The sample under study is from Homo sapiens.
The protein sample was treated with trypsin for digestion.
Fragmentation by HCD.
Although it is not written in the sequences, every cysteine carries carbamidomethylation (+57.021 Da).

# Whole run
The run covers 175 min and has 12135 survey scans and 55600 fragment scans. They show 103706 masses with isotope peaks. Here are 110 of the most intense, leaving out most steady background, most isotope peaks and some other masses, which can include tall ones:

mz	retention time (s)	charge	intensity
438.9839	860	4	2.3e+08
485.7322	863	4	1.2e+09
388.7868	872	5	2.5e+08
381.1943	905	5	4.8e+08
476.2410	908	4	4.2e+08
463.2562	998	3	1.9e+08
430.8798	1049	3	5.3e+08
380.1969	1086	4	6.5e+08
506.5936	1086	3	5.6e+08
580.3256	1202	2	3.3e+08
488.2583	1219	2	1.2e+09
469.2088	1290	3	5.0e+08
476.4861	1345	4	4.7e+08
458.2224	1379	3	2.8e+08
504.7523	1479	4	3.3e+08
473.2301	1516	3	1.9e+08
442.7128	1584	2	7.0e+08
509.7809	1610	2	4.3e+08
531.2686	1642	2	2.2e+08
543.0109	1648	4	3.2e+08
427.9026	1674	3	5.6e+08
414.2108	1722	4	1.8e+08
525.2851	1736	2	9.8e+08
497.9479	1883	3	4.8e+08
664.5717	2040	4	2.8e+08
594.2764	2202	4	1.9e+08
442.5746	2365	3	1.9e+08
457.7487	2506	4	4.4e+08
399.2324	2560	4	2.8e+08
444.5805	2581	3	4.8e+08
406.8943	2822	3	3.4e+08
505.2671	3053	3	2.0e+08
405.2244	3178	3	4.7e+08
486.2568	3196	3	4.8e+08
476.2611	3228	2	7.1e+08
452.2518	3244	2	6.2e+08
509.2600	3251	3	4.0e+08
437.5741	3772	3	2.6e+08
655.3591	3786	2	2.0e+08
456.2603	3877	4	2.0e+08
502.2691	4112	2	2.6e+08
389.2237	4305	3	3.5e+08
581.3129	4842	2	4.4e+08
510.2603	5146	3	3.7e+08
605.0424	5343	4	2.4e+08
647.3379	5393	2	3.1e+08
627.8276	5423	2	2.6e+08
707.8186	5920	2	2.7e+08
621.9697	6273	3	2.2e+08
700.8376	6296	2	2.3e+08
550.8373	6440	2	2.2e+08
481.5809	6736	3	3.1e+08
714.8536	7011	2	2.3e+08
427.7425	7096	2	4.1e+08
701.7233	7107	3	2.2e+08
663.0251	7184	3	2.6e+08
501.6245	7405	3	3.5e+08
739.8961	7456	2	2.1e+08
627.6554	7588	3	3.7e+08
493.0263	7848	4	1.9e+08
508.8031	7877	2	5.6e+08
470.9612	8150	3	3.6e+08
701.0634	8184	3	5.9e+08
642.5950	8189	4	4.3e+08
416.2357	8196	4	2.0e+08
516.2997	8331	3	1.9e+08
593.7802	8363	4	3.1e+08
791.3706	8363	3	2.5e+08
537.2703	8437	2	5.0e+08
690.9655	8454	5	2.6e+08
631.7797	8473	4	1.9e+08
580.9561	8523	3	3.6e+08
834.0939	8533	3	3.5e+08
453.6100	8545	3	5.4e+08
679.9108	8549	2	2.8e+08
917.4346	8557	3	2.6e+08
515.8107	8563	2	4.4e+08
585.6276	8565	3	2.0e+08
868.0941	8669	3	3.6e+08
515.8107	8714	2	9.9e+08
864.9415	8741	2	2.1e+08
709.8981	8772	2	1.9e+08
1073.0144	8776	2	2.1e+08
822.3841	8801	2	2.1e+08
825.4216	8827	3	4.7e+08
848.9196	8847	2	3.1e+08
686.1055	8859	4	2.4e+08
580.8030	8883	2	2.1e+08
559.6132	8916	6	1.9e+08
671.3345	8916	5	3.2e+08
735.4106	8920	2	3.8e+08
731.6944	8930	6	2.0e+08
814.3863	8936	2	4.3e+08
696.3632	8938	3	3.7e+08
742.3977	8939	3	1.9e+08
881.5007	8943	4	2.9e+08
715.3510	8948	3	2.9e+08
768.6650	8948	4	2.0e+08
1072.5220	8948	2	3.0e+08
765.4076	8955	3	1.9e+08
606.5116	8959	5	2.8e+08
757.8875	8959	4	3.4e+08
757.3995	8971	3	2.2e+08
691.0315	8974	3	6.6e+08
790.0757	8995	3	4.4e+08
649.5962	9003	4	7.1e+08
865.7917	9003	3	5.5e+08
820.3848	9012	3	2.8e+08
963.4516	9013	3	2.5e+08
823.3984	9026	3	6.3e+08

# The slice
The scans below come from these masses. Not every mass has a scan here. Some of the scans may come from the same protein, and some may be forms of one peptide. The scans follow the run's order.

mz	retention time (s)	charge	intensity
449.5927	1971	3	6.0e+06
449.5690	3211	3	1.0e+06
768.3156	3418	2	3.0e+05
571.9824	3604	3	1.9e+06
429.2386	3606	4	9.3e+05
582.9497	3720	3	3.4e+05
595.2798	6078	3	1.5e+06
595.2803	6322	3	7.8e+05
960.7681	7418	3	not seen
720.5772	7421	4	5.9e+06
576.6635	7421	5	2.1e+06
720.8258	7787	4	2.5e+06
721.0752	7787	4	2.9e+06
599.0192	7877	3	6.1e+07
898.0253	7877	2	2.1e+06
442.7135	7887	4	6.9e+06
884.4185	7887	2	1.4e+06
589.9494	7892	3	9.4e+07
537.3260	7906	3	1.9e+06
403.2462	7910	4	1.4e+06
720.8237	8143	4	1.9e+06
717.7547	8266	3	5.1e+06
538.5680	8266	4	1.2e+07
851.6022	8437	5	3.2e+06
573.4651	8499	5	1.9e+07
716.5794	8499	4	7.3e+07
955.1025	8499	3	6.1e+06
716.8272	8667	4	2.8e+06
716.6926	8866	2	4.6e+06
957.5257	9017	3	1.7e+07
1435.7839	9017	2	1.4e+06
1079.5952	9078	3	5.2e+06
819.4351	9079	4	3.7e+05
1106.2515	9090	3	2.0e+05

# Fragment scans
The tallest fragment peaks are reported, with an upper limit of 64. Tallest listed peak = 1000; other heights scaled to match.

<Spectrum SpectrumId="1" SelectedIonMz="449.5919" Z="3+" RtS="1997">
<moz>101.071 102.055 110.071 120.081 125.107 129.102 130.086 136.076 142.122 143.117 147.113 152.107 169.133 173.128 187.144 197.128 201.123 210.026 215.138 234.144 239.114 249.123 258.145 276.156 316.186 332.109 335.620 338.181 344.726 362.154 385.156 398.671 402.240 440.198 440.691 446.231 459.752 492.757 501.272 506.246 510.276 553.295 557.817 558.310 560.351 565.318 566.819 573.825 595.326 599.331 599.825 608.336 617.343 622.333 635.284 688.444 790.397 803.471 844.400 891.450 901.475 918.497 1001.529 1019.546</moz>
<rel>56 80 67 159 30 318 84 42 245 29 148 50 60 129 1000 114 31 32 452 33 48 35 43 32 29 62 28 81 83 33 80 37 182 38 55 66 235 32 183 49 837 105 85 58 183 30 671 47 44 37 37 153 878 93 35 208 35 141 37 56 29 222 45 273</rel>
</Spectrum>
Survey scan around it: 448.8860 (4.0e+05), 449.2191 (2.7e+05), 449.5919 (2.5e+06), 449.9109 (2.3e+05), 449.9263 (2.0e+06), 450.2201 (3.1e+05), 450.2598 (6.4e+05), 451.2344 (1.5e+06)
Top hit: ITITN(+0.98)DKGRLSK - 0.99
Source protein: Heat shock-related 70 kDa protein 2 (HSPA2, P54652) (or a close relative)
Fragment matches:
y1-H2O 129.102
y1-NH3 130.086
y1 147.113
int(LS-CO) 173.128
a2 187.144
b2-H2O 197.128
int(LS) 201.123
b2 215.138
y2 234.144
int(TIT) 316.186
int(TN(+0.98)D) 332.109
y6++ 344.726
y7++ 402.240
y8++ 459.752
y9-H2O++ 501.272
y9++ 510.276
y10-H2O++ 557.817
y10-NH3++ 558.310
y5 560.351
y10++ 566.819
y11-H2O++ 608.336
y11++ 617.343
y6 688.444
y7 803.471
y8-NH3 901.475
y8 918.497
y9-H2O 1001.529
y9 1019.546

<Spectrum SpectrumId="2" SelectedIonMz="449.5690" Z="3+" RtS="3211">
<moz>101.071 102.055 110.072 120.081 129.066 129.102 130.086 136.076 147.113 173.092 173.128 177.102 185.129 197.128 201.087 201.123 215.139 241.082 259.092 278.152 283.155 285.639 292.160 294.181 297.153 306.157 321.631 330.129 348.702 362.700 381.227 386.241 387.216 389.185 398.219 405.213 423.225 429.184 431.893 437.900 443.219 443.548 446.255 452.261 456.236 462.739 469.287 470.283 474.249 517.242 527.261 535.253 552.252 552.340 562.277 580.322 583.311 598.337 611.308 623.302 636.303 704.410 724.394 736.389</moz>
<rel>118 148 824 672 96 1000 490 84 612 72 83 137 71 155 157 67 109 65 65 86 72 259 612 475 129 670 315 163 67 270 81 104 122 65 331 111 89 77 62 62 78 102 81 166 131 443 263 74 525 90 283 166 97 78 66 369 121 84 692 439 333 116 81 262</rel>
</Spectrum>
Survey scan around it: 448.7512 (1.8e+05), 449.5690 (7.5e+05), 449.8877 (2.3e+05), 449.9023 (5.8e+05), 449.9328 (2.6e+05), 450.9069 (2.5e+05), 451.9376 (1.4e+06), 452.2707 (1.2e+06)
Top hit: RMVSHLAEEFK - 0.99
Source protein: Heat shock-related 70 kDa protein 2 (HSPA2, P54652)
Fragment matches:
E immonium 102.055
H immonium 110.072
F immonium 120.081
y1-H2O 129.102
y1-NH3 130.086
y1 147.113
int(AE-CO) 173.092
int(LA) 185.129
int(AE) 201.087
int(EE-H2O) 241.082
int(EE) 259.092
y2 294.181
b5-H2O++ 297.153
b5++ 306.157
int(AEE) 330.129
b6++ 362.700
b3 387.216
b7++ 398.219
y3-H2O 405.213
y3 423.225
a4 446.255
b4-H2O 456.236
b8++ 462.739
b4 474.249
b9++ 527.261
a5 583.311
b5 611.308
y5 623.302
b6 724.394
y6 736.389

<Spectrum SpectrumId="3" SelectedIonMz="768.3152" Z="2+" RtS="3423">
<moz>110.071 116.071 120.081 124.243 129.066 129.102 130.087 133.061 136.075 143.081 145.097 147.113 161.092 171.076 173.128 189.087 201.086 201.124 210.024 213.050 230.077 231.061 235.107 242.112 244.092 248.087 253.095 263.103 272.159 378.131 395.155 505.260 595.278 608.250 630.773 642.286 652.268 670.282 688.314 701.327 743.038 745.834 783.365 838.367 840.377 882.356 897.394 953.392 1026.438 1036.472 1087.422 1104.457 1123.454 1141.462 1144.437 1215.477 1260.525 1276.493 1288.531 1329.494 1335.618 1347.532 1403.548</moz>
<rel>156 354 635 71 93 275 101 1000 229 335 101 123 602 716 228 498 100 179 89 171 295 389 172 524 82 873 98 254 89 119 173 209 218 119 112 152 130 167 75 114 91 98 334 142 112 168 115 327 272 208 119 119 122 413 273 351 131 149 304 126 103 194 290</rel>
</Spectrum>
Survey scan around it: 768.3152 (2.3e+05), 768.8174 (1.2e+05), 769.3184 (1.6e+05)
Top hit: STAGDTHLGGEDFDN - 0.99
Source protein: Heat shock-related 70 kDa protein 2 (HSPA2, P54652) (or a close relative)
Fragment matches:
H immonium 110.071
F immonium 120.081
int(AG) 129.066
y1 133.061
a2 161.092
b2-H2O 171.076
b2 189.087
y2-H2O 230.077
y2-NH3 231.061
int(DF-CO) 235.107
b3-H2O 242.112
int(AGD) 244.092
y2 248.087
int(DF) 263.103
y3-NH3 378.131
y3 395.155
b7-H2O 652.268
b7 670.282
b8 783.365
b9 840.377
b10 897.394
b11 1026.438
y10-NH3 1087.422
y10 1104.457
b12-H2O 1123.454
b12 1141.462
y12 1276.493
b13 1288.531
y13 1347.532
b14 1403.548

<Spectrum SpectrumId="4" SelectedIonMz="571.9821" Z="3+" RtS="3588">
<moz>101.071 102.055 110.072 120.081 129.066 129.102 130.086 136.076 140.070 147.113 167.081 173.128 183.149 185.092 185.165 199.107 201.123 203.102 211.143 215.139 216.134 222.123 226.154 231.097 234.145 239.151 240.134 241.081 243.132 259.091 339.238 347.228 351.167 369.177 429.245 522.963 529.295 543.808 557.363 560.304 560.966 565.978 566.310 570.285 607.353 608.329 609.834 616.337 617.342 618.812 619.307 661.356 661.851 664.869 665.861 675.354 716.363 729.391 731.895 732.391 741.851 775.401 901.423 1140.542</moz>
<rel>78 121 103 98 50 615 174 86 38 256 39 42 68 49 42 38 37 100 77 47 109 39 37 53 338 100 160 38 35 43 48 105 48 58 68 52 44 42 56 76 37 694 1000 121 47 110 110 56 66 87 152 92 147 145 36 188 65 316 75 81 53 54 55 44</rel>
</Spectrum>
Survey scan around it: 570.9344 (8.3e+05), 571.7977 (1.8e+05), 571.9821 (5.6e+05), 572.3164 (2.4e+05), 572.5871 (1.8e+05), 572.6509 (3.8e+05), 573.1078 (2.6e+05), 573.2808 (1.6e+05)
Top hit: QKELERVCNPIISK - 0.99
Source protein: Heat shock-related 70 kDa protein 2 (HSPA2, P54652)
Fragment matches:
a1 101.071
E immonium 102.055
y1-H2O 129.102
y1-NH3 130.086
y1 147.113
int(IS-CO) 173.128
int(PI-CO) 183.149
b3-NH3++ 185.092
int(IS) 201.123
int(PI) 211.143
int(EL-CO) 215.139
y2-H2O 216.134
y2 234.145
b2-H2O 239.151
b2-NH3 240.134
int(EL) 243.132
y3 347.228
b3-NH3 369.177
y13+++ 529.295
y9++ 543.808
y5 557.363
precursor-H2O+++ 565.978
precursor-NH3+++ 566.310
b9-H2O++ 570.285
y10++ 608.329
b10-H2O++ 618.812
b10-NH3++ 619.307
y11++ 664.869
b11-H2O++ 675.354
y12++ 729.391
b12-H2O++ 731.895
b12-NH3++ 732.391
b9-NH3 1140.542

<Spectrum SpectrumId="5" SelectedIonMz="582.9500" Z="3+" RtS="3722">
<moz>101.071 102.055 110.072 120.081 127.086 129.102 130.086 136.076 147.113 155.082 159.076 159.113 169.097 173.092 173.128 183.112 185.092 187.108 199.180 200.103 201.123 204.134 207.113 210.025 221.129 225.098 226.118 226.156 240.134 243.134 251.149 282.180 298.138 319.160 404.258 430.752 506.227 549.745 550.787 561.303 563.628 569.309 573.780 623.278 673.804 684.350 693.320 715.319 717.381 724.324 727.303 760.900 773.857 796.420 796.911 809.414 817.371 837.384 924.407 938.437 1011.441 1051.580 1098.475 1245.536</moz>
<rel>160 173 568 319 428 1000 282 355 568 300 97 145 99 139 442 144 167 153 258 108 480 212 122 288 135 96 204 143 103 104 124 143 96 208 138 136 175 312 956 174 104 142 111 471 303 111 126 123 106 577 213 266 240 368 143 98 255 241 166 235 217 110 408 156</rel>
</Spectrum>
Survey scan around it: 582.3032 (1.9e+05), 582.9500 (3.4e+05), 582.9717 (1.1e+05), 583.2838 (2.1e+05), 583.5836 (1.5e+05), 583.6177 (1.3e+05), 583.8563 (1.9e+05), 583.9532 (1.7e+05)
Top hit: LSVTTFSSSGSCETRK - 0.99
Source protein: Receptor-type tyrosine-protein phosphatase O (PTPRO, Q16827)
Fragment matches:
E immonium 102.055
F immonium 120.081
y1-H2O 129.102
y1-NH3 130.086
y1 147.113
a2 173.128
b2-H2O 183.112
b2 201.123
b3-H2O 282.180
y3 404.258
y9++ 506.227
y10++ 549.745
y11++ 623.278
y12++ 673.804
y5 693.320
y13-H2O++ 715.319
y13++ 724.324
y14++ 773.857
y15++ 817.371
y7 837.384
y8 924.407
y9 1011.441
y10 1098.475
y11 1245.536

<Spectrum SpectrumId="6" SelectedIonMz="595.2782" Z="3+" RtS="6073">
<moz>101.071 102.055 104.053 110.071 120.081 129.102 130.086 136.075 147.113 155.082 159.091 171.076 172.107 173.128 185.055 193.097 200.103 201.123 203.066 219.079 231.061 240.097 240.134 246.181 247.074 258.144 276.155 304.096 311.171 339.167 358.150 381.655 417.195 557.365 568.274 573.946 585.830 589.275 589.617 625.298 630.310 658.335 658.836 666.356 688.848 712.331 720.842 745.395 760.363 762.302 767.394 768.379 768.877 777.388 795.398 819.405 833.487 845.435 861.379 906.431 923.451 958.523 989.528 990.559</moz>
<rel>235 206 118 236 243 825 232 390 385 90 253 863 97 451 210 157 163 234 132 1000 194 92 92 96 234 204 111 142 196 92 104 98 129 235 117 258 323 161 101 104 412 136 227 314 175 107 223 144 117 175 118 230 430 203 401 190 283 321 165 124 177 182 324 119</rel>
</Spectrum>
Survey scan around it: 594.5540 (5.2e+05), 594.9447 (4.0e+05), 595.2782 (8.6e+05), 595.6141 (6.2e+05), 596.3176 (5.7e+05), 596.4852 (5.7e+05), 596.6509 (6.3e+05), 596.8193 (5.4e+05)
Top hit: DDIDRM(+15.99)VQEAERYK - 0.99
Source protein: Heat shock-related 70 kDa protein 2 (HSPA2, P54652)
Fragment matches:
Q immonium 101.071
E immonium 102.055
M immonium 104.053
y1-H2O 129.102
y1-NH3 130.086
Y immonium 136.075
y1 147.113
a2 203.066
b2 231.061
b6++ 381.655
precursor-CH4SO+++ 573.946
precursor-H2O+++ 589.275
precursor-NH3+++ 589.617
y5 666.356
y11-CH4SO++ 688.848
y11-NH3++ 712.331
y11++ 720.842
y12-CH4SO++ 745.395
b6 762.302
y12-H2O++ 768.379
y12-NH3++ 768.877
y12++ 777.388
y6 795.398
b7 861.379
y7-NH3 906.431
y7 923.451

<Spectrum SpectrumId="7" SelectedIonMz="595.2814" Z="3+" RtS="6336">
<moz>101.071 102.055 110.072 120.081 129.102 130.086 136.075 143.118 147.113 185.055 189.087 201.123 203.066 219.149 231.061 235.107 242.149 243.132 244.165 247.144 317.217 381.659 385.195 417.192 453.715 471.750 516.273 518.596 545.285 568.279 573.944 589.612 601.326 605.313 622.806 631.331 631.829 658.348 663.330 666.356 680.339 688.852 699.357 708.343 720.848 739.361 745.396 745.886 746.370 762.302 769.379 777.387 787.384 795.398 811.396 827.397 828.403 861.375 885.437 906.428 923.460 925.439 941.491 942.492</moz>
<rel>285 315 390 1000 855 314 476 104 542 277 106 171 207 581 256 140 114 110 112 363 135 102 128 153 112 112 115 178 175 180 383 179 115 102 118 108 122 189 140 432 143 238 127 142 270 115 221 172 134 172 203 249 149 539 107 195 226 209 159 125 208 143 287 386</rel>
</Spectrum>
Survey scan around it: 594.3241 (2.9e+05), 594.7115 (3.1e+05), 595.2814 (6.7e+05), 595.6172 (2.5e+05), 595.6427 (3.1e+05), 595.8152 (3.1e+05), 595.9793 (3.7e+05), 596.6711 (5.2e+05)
Same precursor as scan 6, but 4 min later. The peaks in common include scan 6's b6++, b7, y1, y5, y6, y7, y11++ and y12++.
Top hit: DDIDRM(+15.99)VQEAERYK - 0.99
Source protein: Heat shock-related 70 kDa protein 2 (HSPA2, P54652)
Fragment matches:
Q immonium 101.071
E immonium 102.055
y1-H2O 129.102
y1-NH3 130.086
Y immonium 136.075
y1 147.113
a2 203.066
b2 231.061
b6++ 381.659
y7-NH3++ 453.715
y12+++ 518.596
precursor-CH4SO+++ 573.944
precursor-NH3+++ 589.612
y10-CH4SO++ 631.331
y10-CH4SO++ iso1 631.829
y10++ 663.330
y5 666.356
y11-CH4SO++ 688.852
y11++ 720.848
b6 762.302
y12++ 777.387
y6 795.398
b7 861.375
y7-NH3 906.428
y7 923.460
b8-CH4SO 925.439

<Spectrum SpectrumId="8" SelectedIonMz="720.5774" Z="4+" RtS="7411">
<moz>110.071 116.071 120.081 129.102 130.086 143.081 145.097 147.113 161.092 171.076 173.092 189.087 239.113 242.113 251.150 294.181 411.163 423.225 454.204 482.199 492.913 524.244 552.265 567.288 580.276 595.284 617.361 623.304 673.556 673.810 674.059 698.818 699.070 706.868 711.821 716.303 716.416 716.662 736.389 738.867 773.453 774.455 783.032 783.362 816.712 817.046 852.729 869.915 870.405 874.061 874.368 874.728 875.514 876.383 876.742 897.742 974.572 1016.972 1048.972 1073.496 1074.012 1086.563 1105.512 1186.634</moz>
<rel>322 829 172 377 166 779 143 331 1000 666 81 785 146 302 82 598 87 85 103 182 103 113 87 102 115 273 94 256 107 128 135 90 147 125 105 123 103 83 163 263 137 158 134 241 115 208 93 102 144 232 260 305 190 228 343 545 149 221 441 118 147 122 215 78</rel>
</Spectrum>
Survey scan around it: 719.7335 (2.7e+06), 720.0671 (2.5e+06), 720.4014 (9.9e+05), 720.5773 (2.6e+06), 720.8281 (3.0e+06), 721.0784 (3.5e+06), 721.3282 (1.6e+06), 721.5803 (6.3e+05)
Compared with scan 2, this peptide measures about 1532.60 Da heavier. The peaks in common include that scan's y1, y2, y3, y5 and y6.
Top hit: STAGDTHLGGEDFDNRM(+15.99)VSHLAEEFK - 0.99
Source protein: Heat shock-related 70 kDa protein 2 (HSPA2, P54652)
Fragment matches:
H immonium 110.071
F immonium 120.081
y1-H2O 129.102
y1-NH3 130.086
int(TA-CO) 145.097
y1 147.113
a2 161.092
b2-H2O 171.076
int(TA) 173.092
b2 189.087
int(TH) 239.113
b3-H2O 242.113
int(HL) 251.150
y2 294.181
int(GDTH) 411.163
y3 423.225
y12+++ 492.913
y4 552.265
y14+++ 580.276
y10-NH3++ 595.284
y5 623.304
y24++++ 673.556
y24++++ iso1 673.810
y24++++ iso2 674.059
y25++++ 698.818
y25++++ iso1 699.070
y12-CH4SO++ 706.868
y6 736.389
y12++ 738.867
y20+++ 783.032
b8 783.362
y21+++ 816.712
y21+++ iso1 817.046
y14++ 869.915
y23+++ 874.061
y24+++ 897.742
y18-CH4SO++ 1016.972
y18++ 1048.972
y19++ 1105.512

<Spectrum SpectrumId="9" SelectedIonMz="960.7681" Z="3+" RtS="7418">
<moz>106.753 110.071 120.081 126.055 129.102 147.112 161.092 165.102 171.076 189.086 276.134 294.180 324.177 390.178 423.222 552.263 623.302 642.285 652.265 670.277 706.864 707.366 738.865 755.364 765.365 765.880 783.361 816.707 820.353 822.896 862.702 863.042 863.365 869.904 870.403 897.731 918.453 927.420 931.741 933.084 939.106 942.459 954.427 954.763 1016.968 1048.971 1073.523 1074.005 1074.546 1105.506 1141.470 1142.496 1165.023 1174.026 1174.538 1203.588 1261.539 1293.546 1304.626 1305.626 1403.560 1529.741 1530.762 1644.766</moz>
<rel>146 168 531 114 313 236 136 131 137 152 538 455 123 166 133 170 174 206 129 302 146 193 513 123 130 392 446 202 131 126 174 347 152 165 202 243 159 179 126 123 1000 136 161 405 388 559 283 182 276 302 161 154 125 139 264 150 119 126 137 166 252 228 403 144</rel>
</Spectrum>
Top hit: STAGDTHLGGEDFDNRM(+15.99)VSHLAEEFK with an M+1 precursor - 0.90
Source protein: Heat shock-related 70 kDa protein 2 (HSPA2, P54652)
Fragment matches:
H immonium 110.071
F immonium 120.081
y1-H2O 129.102
y1 147.112
a2 161.092
b2-H2O 171.076
b2 189.086
y2 294.180
y3 423.222
y4 552.263
y5 623.302
a7 642.285
b7-H2O 652.265
b7 670.277
y12-CH4SO++ 706.864
y12-CH4SO++ iso1 707.366
y12++ 738.865
a8 755.364
b8 783.361
y14++ 869.904
y14++ iso1 870.403
y24+++ 897.731
y15++ 927.420
y8-H2O 942.459
precursor-H2O+++ 954.427
precursor-NH3+++ 954.763
y18-CH4SO++ 1016.968
y18++ 1048.971
y19++ 1105.506
b12 1141.470
y20-H2O++ 1165.023
y20++ 1174.026
y20++ iso1 1174.538
b24++ 1293.546
b14 1403.560

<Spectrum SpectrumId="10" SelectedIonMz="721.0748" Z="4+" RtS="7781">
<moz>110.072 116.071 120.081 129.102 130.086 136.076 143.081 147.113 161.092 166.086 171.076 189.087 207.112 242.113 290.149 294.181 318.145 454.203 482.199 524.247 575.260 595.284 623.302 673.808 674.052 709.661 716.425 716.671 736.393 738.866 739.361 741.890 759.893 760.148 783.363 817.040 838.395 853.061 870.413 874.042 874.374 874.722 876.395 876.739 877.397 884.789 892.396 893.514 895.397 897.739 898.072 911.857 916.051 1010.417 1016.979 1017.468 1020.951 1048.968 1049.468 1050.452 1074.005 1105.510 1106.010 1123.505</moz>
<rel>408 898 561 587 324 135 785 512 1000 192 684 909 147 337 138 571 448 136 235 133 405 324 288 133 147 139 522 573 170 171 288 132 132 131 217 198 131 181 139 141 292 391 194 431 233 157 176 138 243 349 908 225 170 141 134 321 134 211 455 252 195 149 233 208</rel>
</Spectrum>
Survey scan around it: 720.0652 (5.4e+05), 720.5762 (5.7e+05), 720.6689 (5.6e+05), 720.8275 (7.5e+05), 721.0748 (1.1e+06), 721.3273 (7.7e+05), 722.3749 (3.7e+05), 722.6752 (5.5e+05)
Top hit: STAGDTHLGGEDFDN(+0.98)RM(+15.99)VSHLAEEFK with an M+1 precursor - 0.90
Source protein: Heat shock-related 70 kDa protein 2 (HSPA2, P54652)
Fragment matches:
H immonium 110.072
F immonium 120.081
y1-H2O 129.102
y1-NH3 130.086
y1 147.113
a2 161.092
b2-H2O 171.076
b2 189.087
b3-H2O 242.113
y2 294.181
y10-NH3++ 595.284
y5 623.302
y24++++ 673.808
y24++++ iso1 674.052
y6 736.393
y12++ 739.361
b8 783.363
y21+++ 817.040
y14++ 870.413
y24+++ 898.072
y18-CH4SO++ 1017.468
y17++ 1020.951
y18++ 1049.468
y19-CH4SO++ 1074.005
y19++ 1106.010

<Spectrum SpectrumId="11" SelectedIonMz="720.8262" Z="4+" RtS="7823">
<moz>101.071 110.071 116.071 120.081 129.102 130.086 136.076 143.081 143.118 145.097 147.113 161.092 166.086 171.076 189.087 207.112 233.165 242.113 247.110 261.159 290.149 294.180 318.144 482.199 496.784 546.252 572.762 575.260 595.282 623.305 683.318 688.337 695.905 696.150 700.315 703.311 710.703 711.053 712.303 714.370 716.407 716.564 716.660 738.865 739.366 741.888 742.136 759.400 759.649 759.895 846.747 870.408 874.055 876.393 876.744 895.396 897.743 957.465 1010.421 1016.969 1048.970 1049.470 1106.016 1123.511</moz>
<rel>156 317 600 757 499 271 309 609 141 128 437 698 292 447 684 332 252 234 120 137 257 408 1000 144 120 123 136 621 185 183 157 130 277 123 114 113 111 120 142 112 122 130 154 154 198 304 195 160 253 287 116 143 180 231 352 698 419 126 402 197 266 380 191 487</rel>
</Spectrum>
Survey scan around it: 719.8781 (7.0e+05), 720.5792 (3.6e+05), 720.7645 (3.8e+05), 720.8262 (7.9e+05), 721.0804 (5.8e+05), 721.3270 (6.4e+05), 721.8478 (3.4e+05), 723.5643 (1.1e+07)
Relative to scan 8, the neutral mass is about 1.00 Da heavier. Recurring here: that scan's b2, y1, y2 and y5. Moved by the same mass, divided by the ion's charge: that scan's y12++ to 739.366, y14++ to 870.408, y18++ to 1049.470, y19++ to 1106.016.
Top hit: STAGDTHLGGEDFDN(+0.98)RM(+15.99)VSHLAEEFK - 0.65; else STAGDTHLGGEDFDNRM(+15.99)VSHLAEEFK with an M+1 precursor - 0.05; else STAGDTHLGGEDFDNR(+0.98)M(+15.99)VSHLAEEFK - 0.05
Source protein: Heat shock-related 70 kDa protein 2 (HSPA2, P54652), if the peptide is right
Fragment matches, assuming the first:
H immonium 110.071
F immonium 120.081
y1-H2O 129.102
y1-NH3 130.086
y1 147.113
a2 161.092
b2-H2O 171.076
b2 189.087
b3-H2O 242.113
y2 294.180
y10-NH3++ 595.282
y5 623.305
precursor-NH3++++ 716.564
y12++ 739.366
y14++ 870.408
y18++ 1049.470
y19++ 1106.016

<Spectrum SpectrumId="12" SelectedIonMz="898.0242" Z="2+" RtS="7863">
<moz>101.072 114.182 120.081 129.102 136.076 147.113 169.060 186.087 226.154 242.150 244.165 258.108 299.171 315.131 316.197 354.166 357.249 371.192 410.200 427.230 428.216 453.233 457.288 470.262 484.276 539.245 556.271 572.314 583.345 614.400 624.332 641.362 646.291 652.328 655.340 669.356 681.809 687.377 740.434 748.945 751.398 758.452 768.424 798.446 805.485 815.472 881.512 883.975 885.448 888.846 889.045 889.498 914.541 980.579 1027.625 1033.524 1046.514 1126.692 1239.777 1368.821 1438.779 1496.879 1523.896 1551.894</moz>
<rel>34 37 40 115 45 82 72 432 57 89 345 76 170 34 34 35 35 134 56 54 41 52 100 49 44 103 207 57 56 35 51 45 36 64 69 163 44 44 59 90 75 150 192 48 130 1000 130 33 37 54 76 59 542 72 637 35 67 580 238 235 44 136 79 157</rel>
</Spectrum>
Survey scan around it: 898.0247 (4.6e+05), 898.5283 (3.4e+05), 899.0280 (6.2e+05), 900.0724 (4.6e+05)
Top hit: GQIQEIVLVGGSTRIPK - 0.99
Source protein: Heat shock-related 70 kDa protein 2 (HSPA2, P54652)
Fragment matches:
Q immonium 101.072
y1-H2O 129.102
y1 147.113
b2-NH3 169.060
b2 186.087
y2-H2O 226.154
int(QI) 242.150
y2 244.165
int(QE) 258.108
b3 299.171
y3 357.249
int(IQE) 371.192
b4-NH3 410.200
b4 427.230
int(QEIV) 470.262
int(IQEI) 484.276
b5-NH3 539.245
b5 556.271
y5 614.400
a6 641.362
b6-NH3 652.328
b6 669.356
y7-H2O 740.434
y14++ 748.945
b7-NH3 751.398
y7 758.452
b7 768.424
y8-NH3 798.446
y15++ 805.485
y8 815.472
b8 881.512
y9 914.541
b9 980.579
y10 1027.625
y11 1126.692
y12 1239.777
y13 1368.821
y14 1496.879
a15 1523.896
b15 1551.894

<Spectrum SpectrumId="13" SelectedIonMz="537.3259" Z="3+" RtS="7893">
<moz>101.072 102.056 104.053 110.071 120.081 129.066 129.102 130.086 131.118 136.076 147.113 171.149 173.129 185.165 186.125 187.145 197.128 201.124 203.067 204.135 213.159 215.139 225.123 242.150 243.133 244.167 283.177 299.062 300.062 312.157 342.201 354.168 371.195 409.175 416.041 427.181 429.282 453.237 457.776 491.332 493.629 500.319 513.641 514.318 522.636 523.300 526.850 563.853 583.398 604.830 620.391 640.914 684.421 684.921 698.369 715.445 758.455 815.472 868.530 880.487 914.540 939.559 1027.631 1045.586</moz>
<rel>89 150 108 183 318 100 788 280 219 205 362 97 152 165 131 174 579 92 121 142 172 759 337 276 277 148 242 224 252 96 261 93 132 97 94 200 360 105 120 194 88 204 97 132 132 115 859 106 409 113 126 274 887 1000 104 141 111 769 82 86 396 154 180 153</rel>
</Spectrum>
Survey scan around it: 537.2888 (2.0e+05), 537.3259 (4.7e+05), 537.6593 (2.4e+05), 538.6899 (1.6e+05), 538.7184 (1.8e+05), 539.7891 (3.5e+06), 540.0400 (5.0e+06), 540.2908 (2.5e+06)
Relative to scan 12, the neutral mass is about 185.08 Da lighter. The peaks in common include scan 12's y1, y2, y7, y8, y9 and y10. Shifted by that mass: scan 12's b4 to 242.150 (b2 here), b5 to 371.195 (b3 here).
Top hit: IQEIVLVGGSTRIPK - 0.99
Source protein: Heat shock-related 70 kDa protein 2 (HSPA2, P54652)
Fragment matches:
Q immonium 101.072
E immonium 102.056
y1-H2O 129.102
y1-NH3 130.086
y1 147.113
b2-NH3 225.123
b2 242.150
y2 244.167
int(EIV) 342.201
b3-NH3 354.168
b3 371.195
y9++ 457.776
y10++ 514.318
y11++ 563.853
y12++ 620.391
y13++ 684.921
y7 758.455
y8 815.472
y9 914.540
y10 1027.631

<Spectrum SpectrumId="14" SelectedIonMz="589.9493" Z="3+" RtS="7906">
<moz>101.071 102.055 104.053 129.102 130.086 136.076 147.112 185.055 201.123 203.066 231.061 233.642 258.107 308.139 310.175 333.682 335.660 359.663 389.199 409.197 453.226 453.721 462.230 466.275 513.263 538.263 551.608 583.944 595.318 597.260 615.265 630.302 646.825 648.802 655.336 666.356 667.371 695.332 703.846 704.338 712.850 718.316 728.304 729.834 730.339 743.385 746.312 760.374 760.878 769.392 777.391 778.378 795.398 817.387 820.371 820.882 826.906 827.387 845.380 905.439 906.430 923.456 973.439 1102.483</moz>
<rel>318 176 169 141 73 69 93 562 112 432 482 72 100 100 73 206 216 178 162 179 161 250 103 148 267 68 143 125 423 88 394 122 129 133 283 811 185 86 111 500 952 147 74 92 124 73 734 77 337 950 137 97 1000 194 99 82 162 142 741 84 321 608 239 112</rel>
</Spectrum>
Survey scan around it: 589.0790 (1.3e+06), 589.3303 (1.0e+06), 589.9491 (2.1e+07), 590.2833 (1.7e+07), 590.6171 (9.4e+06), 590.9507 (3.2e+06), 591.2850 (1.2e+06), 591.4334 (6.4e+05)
Against scan 6, this peptide measures about 15.99 Da lighter. Recurring here: that scan's b2, y1, y5, y6 and y7. Moved by the same mass, divided by the ion's charge: scan 6's b6 to 746.312, b7 to 845.380, y11++ to 712.850, y12++ to 769.392.
Top hit: DDIDRMVQEAERYK - 0.99
Source protein: Heat shock-related 70 kDa protein 2 (HSPA2, P54652)
Fragment matches:
Q immonium 101.071
E immonium 102.055
M immonium 104.053
y1-H2O 129.102
y1-NH3 130.086
Y immonium 136.076
y1 147.112
a2 203.066
b2 231.061
y3++ 233.642
int(QE) 258.107
b5++ 308.139
y2 310.175
y5++ 333.682
y6-H2O++ 389.199
y7-H2O++ 453.226
y7-NH3++ 453.721
y7++ 462.230
y3 466.275
y12+++ 513.263
y13+++ 551.608
precursor-H2O+++ 583.944
y4 595.318
b5-H2O 597.260
y10-NH3++ 646.825
y10++ 655.336
y5 666.356
y11-H2O++ 703.846
y11-NH3++ 704.338
y11++ 712.850
a6 718.316
b6-H2O 728.304
b12++ 729.834
b12++ iso1 730.339
b6 746.312
y12-NH3++ 760.878
y12++ 769.392
y6-H2O 777.391
y6-NH3 778.378
y6 795.398
a7 817.387
y13++ 826.906
b7 845.380
y7-H2O 905.439
y7-NH3 906.430
y7 923.456
b8 973.439
b9 1102.483

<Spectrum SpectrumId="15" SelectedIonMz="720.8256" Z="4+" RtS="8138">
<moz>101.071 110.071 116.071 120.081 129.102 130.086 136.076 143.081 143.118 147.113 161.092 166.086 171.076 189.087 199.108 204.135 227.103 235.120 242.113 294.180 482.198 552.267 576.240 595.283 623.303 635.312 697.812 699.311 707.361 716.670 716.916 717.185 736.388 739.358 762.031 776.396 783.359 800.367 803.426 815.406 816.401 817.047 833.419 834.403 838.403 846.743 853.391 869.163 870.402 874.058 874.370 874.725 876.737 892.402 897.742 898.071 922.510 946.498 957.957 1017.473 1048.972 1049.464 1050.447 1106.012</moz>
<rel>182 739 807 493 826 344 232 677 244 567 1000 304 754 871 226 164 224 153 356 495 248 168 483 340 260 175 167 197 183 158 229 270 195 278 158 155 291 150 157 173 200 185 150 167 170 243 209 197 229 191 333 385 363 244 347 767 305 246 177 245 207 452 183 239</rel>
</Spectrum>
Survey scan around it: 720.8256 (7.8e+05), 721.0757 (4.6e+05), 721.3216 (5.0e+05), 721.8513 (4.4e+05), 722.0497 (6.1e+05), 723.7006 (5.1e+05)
Against scan 8, the neutral mass is about 0.99 Da heavier. The peaks in common include scan 8's b2, b8, y1, y2, y4, y5 and y6. Moved by the same mass, divided by the ion's charge: that scan's y12++ to 739.358, y14++ to 870.402, y18++ to 1049.464, y19++ to 1106.012, y21+++ to 817.047.
Top hit: STAGDTHLGGEDFDN(+0.98)RM(+15.99)VSHLAEEFK - 0.70; else STAGDTHLGGEDFDNR(+0.98)M(+15.99)VSHLAEEFK - 0.10
The site of the modification is ambiguous.
Source protein: Heat shock-related 70 kDa protein 2 (HSPA2, P54652)
Fragment matches, assuming the first:
H immonium 110.071
F immonium 120.081
y1-H2O 129.102
y1-NH3 130.086
y1 147.113
a2 161.092
b2-H2O 171.076
b2 189.087
b3-H2O 242.113
y2 294.180
y4 552.267
y10-NH3++ 595.283
y5 623.303
y12-CH4SO++ 707.361
y6 736.388
y12++ 739.358
b8 783.359
y21+++ 817.047
y14-CH4SO++ 838.403
y14++ 870.402
y24+++ 898.071
y18++ 1049.464
y19++ 1106.012

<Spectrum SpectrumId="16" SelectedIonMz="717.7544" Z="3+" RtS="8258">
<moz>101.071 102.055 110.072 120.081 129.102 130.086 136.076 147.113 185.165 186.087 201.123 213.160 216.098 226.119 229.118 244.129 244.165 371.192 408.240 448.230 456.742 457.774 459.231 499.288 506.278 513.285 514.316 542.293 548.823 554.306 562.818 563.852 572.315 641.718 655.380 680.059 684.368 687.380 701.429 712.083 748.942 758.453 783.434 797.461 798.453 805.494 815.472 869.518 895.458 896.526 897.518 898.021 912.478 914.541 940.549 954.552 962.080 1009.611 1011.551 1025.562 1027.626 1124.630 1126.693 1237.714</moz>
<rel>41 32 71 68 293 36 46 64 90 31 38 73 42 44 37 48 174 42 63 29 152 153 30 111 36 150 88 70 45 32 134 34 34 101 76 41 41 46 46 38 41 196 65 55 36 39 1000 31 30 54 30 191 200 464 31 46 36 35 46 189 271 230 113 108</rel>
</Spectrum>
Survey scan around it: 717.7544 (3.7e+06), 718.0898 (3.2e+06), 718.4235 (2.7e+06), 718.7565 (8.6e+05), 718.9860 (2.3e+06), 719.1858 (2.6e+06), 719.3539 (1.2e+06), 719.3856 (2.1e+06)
Compared with scan 12, the neutral mass is about 356.21 Da heavier. Shared peaks include scan 12's y1, y2, y7, y8, y9, y10, y11 and y14++. Shifted by that mass: that scan's b2 to 542.293 (b5 here), b3 to 655.380 (b6 here), b4 to 783.434 (b7 here), b5 to 912.478 (b8 here), b6 to 1025.562 (b9 here).
Top hit: LDKGQIQEIVLVGGSTRIPK - 0.99
Source protein: Heat shock-related 70 kDa protein 2 (HSPA2, P54652)
Fragment matches:
Q immonium 101.071
E immonium 102.055
y1-H2O 129.102
y1-NH3 130.086
y1 147.113
int(IV-CO) 185.165
int(GQ) 186.087
a2 201.123
int(IV) 213.160
b2 229.118
int(DK) 244.129
y2 244.165
int(IQE) 371.192
y8++ 408.240
b8-NH3++ 448.230
b8++ 456.742
y9++ 457.774
b9++ 513.285
y10++ 514.316
b5 542.293
b10-NH3++ 554.306
b10++ 562.818
y11++ 563.852
y18+++ 641.718
b6 655.380
y19+++ 680.059
y6 701.429
precursor-NH3+++ 712.083
y14++ 748.942
y7 758.453
b7 783.434
y8-H2O 797.461
y8-NH3 798.453
y8 815.472
y16++ 869.518
b8-NH3 895.458
y9-H2O 896.526
y9-NH3 897.518
b8 912.478
y9 914.541
b18++ 954.552
y18++ 962.080
y10-H2O 1009.611
b9 1025.562
y10 1027.626
b10 1124.630
y11 1126.693
b11 1237.714

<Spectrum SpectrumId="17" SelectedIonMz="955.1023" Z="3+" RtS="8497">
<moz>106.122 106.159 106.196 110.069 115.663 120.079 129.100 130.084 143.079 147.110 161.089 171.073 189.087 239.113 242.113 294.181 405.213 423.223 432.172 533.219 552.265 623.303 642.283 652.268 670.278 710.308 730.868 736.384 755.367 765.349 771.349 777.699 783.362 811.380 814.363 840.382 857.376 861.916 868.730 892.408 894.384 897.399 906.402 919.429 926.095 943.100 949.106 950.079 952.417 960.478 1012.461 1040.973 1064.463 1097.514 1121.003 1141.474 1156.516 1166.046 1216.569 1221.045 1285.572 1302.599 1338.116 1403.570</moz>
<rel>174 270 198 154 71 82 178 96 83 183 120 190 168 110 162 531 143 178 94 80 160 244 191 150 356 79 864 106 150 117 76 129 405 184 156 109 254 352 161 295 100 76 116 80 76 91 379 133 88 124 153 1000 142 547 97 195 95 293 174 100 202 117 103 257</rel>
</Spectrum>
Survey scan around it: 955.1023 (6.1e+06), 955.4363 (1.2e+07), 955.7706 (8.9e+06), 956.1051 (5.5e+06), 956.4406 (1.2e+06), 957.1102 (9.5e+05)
Against scan 8, the neutral mass is about 16.00 Da lighter. The peaks in common include that scan's b2, b8, y1, y2, y3, y4, y5 and y6. Moved by the same mass, divided by the ion's charge: scan 8's y12++ to 730.868, y14++ to 861.916, y18++ to 1040.973, y19++ to 1097.514, y23+++ to 868.730.
Top hit: STAGDTHLGGEDFDNRMVSHLAEEFK - 0.99
Source protein: Heat shock-related 70 kDa protein 2 (HSPA2, P54652)
Fragment matches:
H immonium 110.069
F immonium 120.079
y1-NH3 130.084
y1 147.110
a2 161.089
b2-H2O 171.073
b2 189.087
int(TH) 239.113
b3-H2O 242.113
y2 294.181
y3-H2O 405.213
y3 423.223
b5 432.172
b6 533.219
y4 552.265
y5 623.303
a7 642.283
b7-H2O 652.268
b7 670.278
y12++ 730.868
y6 736.384
a8 755.367
b8-H2O 765.349
b8 783.362
b9 840.382
y14++ 861.916
y23+++ 868.730
y24+++ 892.408
b10 897.399
y15++ 919.429
y25+++ 926.095
precursor-H2O+++ 949.106
b18++ 952.417
y8 960.478
y17++ 1012.461
y18++ 1040.973
b20++ 1064.463
y19++ 1097.514
b21++ 1121.003
b12 1141.474
b22++ 1156.516
y20++ 1166.046
y21++ 1216.569
b23++ 1221.045
b24++ 1285.572
y23++ 1302.599
y24++ 1338.116
b14 1403.570

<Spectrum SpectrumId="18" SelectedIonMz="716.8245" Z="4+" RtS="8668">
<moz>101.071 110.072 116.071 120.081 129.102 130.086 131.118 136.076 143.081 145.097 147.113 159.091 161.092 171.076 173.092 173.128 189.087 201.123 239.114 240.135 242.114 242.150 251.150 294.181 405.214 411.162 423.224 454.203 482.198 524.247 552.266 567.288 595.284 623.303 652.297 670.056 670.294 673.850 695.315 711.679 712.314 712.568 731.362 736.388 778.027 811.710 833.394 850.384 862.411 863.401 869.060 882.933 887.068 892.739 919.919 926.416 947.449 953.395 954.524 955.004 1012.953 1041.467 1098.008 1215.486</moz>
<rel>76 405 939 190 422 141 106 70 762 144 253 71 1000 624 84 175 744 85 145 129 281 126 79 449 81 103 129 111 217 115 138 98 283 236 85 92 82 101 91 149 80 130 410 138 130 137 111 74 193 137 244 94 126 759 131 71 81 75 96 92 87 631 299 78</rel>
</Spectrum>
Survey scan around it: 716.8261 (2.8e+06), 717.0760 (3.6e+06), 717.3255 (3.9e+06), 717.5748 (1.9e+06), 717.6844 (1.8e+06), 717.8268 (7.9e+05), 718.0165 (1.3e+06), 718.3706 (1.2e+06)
Relative to scan 17, the neutral mass is about 0.98 Da heavier. Shared peaks include that scan's b2, y1, y2, y3, y4, y5 and y6. Shifted by that mass, divided by the ion's charge: scan 17's y12++ to 731.362, y14++ to 862.411, y15++ to 919.919, y17++ to 1012.953, y18++ to 1041.467.
Top hit: STAGDTHLGGEDFDN(+0.98)RMVSHLAEEFK - 0.95
Source protein: Heat shock-related 70 kDa protein 2 (HSPA2, P54652)
Fragment matches:
H immonium 110.072
F immonium 120.081
y1-H2O 129.102
y1-NH3 130.086
int(TA-CO) 145.097
y1 147.113
a2 161.092
b2-H2O 171.076
int(TA) 173.092
b2 189.087
int(TH) 239.114
b3-H2O 242.114
int(HL) 251.150
y2 294.181
y3-H2O 405.214
int(GDTH) 411.162
y3 423.224
y4 552.266
y5 623.303
y11++ 673.850
precursor-NH3++++ 712.568
y12++ 731.362
y6 736.388
y20+++ 778.027
y21+++ 811.710
y14++ 862.411
y23+++ 869.060
y24+++ 892.739
y15++ 919.919
y25+++ 926.416
y17++ 1012.953
y18++ 1041.467
y19++ 1098.008

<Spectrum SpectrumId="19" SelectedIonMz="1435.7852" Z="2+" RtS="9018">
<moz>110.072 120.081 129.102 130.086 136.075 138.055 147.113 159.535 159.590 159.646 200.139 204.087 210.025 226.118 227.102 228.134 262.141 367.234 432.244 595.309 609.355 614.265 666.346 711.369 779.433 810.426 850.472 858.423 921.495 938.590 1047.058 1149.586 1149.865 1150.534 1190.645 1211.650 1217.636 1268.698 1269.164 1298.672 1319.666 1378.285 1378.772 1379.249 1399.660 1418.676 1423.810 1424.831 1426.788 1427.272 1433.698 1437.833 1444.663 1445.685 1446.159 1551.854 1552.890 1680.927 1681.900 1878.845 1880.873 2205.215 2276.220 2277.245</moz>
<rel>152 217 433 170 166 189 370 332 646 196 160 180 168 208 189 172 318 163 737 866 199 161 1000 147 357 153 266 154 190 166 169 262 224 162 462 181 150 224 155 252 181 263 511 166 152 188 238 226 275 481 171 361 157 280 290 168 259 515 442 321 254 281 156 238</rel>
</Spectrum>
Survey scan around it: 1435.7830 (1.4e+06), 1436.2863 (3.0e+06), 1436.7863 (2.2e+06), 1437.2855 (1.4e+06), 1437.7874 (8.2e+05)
Top hit: DAGTITGLNVLRIINEPTAAAIAYGLDK - 0.90
Source protein: Heat shock-related 70 kDa protein 2 (HSPA2, P54652)
Fragment matches:
y1-H2O 129.102
y1-NH3 130.086
Y immonium 136.075
y1 147.113
int(LN-CO) 200.139
int(EP) 227.102
int(LN) 228.134
y2 262.141
y4 432.244
y5 595.309
y6 666.346
b8-H2O 711.369
y7 779.433
y8 850.472
y9 921.495
y12 1190.645
b12 1211.650
y13 1319.666
y27++ 1378.285
precursor-H2O++ 1426.788
precursor-NH3++ 1427.272
b14 1437.833
b16 1680.927
b22 2205.215
b23 2276.220

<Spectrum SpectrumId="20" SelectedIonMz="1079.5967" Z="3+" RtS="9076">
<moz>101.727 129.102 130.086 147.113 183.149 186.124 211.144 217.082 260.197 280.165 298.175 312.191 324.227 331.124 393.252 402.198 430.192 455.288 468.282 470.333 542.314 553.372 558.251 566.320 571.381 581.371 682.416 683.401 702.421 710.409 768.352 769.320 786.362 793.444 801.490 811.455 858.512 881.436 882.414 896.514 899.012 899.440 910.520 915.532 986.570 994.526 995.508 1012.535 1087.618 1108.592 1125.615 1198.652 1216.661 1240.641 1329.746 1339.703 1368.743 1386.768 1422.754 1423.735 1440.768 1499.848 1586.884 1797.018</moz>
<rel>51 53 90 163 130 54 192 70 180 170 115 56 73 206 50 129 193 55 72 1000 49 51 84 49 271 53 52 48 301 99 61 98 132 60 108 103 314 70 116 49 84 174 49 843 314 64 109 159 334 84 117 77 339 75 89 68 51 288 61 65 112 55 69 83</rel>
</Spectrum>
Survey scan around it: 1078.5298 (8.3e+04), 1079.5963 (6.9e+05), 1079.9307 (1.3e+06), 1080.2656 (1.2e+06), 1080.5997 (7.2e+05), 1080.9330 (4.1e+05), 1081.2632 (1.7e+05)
Top hit: SENVQDLLLLDVTPLSLGIETAGGVMTPLIK - 0.99
Source protein: Heat shock-related 70 kDa protein 2 (HSPA2, P54652)
Fragment matches:
y1-H2O 129.102
y1-NH3 130.086
y1 147.113
int(PL-CO) 183.149
int(PL) 211.144
b2 217.082
y2 260.197
int(VTP-H2O) 280.165
int(VTP) 298.175
int(TPL) 312.191
int(PLI) 324.227
b3 331.124
a4 402.198
b4 430.192
int(DLLL) 455.288
int(PLSLG) 468.282
y4 470.333
y5-H2O 553.372
b5 558.251
y5 571.381
y6 702.421
b7-H2O 768.352
b7 786.362
y7 801.490
y8 858.512
b8-H2O 881.436
b8-NH3 882.414
y18++ 899.012
b8 899.440
y9 915.532
y10 986.570
b9-H2O 994.526
b9-NH3 995.508
b9 1012.535
y11 1087.618
b10-NH3 1108.592
b10 1125.615
y12-H2O 1198.652
y12 1216.661
b11 1240.641
y13 1329.746
b12 1339.703
y14-H2O 1368.743
y14 1386.768
b13-H2O 1422.754
b13-NH3 1423.735
b13 1440.768
y15 1499.848
y16 1586.884
y18 1797.018

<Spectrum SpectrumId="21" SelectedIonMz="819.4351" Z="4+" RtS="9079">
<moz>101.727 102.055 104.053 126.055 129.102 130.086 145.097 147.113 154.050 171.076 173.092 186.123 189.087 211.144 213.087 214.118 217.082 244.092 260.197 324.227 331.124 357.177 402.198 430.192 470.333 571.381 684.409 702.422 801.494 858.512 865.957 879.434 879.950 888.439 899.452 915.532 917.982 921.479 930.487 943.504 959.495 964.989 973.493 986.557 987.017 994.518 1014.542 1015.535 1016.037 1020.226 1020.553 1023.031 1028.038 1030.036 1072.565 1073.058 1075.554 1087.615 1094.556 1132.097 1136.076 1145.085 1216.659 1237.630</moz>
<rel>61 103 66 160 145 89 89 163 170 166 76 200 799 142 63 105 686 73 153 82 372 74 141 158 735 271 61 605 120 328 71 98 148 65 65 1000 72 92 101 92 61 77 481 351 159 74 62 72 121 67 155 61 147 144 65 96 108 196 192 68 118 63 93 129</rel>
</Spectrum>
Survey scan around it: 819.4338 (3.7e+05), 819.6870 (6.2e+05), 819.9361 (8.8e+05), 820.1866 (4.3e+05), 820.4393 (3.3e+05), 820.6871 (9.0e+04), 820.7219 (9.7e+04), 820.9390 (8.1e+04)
Against scan 20, the neutral mass is about 37.94 Da heavier. The peaks in common include scan 20's y4, y5, y6, y7, y8, y9, y11 and y12.
Top hit: SENVQDLLLLDVTPLSLGIETAGGVMTPLIK with a calcium ion in place of two protons (+37.947 Da) (unlocalised) - 0.90
Source protein: Heat shock-related 70 kDa protein 2 (HSPA2, P54652)
Fragment matches:
E immonium 102.055
M immonium 104.053
y1-H2O 129.102
y1-NH3 130.086
int(TA-CO) 145.097
y1 147.113
int(TA) 173.092
int(NV-CO) 186.123
a2 189.087
int(PL) 211.144
int(NV) 214.118
b2 217.082
int(EN) 244.092
y2 260.197
int(PLI) 324.227
b3 331.124
int(QDL) 357.177
a4 402.198
b4 430.192
y4 470.333
y5 571.381
y6-H2O 684.409
y6 702.422
y7 801.494
y8 858.512
b8 899.452
y9 915.532
b9-H2O 994.518
y21++ 1075.554
y11 1087.615
y22++ 1132.097
y12 1216.659

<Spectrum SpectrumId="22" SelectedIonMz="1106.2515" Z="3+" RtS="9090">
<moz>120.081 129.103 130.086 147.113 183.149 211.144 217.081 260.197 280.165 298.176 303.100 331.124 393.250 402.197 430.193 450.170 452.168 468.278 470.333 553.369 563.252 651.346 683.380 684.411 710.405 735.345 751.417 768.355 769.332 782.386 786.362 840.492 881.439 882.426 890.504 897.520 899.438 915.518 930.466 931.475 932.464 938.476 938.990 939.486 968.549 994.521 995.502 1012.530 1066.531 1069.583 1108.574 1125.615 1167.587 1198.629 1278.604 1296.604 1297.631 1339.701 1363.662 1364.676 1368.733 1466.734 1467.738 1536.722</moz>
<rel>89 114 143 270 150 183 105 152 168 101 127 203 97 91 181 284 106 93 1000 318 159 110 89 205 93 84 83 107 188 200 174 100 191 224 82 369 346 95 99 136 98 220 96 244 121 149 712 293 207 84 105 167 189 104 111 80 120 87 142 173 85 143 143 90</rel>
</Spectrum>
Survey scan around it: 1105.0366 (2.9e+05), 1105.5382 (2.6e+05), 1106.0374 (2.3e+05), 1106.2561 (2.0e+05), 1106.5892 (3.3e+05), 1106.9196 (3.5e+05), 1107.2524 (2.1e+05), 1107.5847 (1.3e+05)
Compared with scan 20, the neutral mass is about 79.96 Da heavier. Recurring here: scan 20's b7, b8, b9, b10, b12, y1, y2 and y4. Moved by the same mass: scan 20's y5 to 651.346, y6 to 782.386, y8 to 938.476, y9 to 995.502, y10 to 1066.531.
Top hit: SENVQDLLLLDVTPLSLGIETAGGVMT(+79.97)PLIK - 0.99
Source protein: Heat shock-related 70 kDa protein 2 (HSPA2, P54652)
Fragment matches:
y1-H2O 129.103
y1-NH3 130.086
y1 147.113
int(PL-CO) 183.149
int(PL) 211.144
b2 217.081
y2 260.197
int(VTP-H2O) 280.165
int(VTP) 298.176
b3 331.124
a4 402.197
b4 430.193
int(PLSLG) 468.278
y4 470.333
y5-H3PO4 553.369
y5 651.346
y6-H3PO4 684.411
b7-H2O 768.355
b7-NH3 769.332
y6 782.386
b7 786.362
y8-H3PO4 840.492
b8-H2O 881.439
b8-NH3 882.426
y9-H3PO4 897.520
b8 899.438
y8 938.476
y18++ 938.990
y8 iso1 939.486
y10-H3PO4 968.549
b9-H2O 994.521
y9 995.502
b9 1012.530
y10 1066.531
b10 1125.615
y11 1167.587
y12-H2O 1278.604
b12 1339.701
y14 1466.734
y14 iso1 1467.738

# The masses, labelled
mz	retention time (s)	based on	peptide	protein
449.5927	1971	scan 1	ITITN(+0.98)DKGRLSK	HSPA2 (or a close relative)
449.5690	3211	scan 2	RMVSHLAEEFK	HSPA2
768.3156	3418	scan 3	STAGDTHLGGEDFDN	HSPA2 (or a close relative)
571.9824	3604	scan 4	QKELERVCNPIISK	HSPA2
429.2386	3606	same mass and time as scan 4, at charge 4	QKELERVCNPIISK	HSPA2
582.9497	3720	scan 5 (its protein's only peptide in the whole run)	LSVTTFSSSGSCETRK	PTPRO (rests on one peptide)
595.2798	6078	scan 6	DDIDRM(+15.99)VQEAERYK	HSPA2
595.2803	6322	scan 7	DDIDRM(+15.99)VQEAERYK	HSPA2
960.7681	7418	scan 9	STAGDTHLGGEDFDNRM(+15.99)VSHLAEEFK with an M+1 precursor	HSPA2
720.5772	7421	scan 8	STAGDTHLGGEDFDNRM(+15.99)VSHLAEEFK	HSPA2
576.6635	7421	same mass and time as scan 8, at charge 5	STAGDTHLGGEDFDNRM(+15.99)VSHLAEEFK	HSPA2
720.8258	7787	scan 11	STAGDTHLGGEDFDN(+0.98)RM(+15.99)VSHLAEEFK (uncertain)	HSPA2, if the peptide is right
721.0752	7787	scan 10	STAGDTHLGGEDFDN(+0.98)RM(+15.99)VSHLAEEFK with an M+1 precursor	HSPA2
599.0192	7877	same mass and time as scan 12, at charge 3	GQIQEIVLVGGSTRIPK	HSPA2
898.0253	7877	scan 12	GQIQEIVLVGGSTRIPK	HSPA2
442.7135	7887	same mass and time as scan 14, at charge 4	DDIDRMVQEAERYK	HSPA2
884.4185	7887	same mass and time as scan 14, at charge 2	DDIDRMVQEAERYK	HSPA2
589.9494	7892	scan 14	DDIDRMVQEAERYK	HSPA2
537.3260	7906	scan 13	IQEIVLVGGSTRIPK	HSPA2
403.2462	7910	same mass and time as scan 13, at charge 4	IQEIVLVGGSTRIPK	HSPA2
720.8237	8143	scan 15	STAGDTHLGGEDFDN(+0.98)RM(+15.99)VSHLAEEFK (site uncertain)	HSPA2
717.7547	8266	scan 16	LDKGQIQEIVLVGGSTRIPK	HSPA2
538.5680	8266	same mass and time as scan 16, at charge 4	LDKGQIQEIVLVGGSTRIPK	HSPA2
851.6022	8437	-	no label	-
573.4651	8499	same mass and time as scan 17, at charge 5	STAGDTHLGGEDFDNRMVSHLAEEFK	HSPA2
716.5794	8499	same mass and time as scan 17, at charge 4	STAGDTHLGGEDFDNRMVSHLAEEFK	HSPA2
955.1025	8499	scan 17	STAGDTHLGGEDFDNRMVSHLAEEFK	HSPA2
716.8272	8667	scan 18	STAGDTHLGGEDFDN(+0.98)RMVSHLAEEFK	HSPA2
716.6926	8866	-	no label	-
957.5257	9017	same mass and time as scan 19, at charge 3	DAGTITGLNVLRIINEPTAAAIAYGLDK	HSPA2
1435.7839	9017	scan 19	DAGTITGLNVLRIINEPTAAAIAYGLDK	HSPA2
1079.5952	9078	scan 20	SENVQDLLLLDVTPLSLGIETAGGVMTPLIK	HSPA2
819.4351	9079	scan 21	SENVQDLLLLDVTPLSLGIETAGGVMTPLIK plus a calcium ion in place of two protons (+37.947 Da), site not determined	HSPA2
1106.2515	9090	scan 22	SENVQDLLLLDVTPLSLGIETAGGVMT(+79.97)PLIK	HSPA2

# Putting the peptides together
- Scans 1, 2, 3, 4, 6, 7, 8, 9, 10, 12, 13, 14, 15, 16, 17, 18, 19, 20, 21 and 22: 11 peptides of Heat shock-related 70 kDa protein 2 (HSPA2, P54652). These scans cover residues 161-188, 224-249, 329-348, 388-418, 504-529 and 599-612 of its 639 residues. 2 of the peptides could also come from a close relative. Scan 11 may belong here too.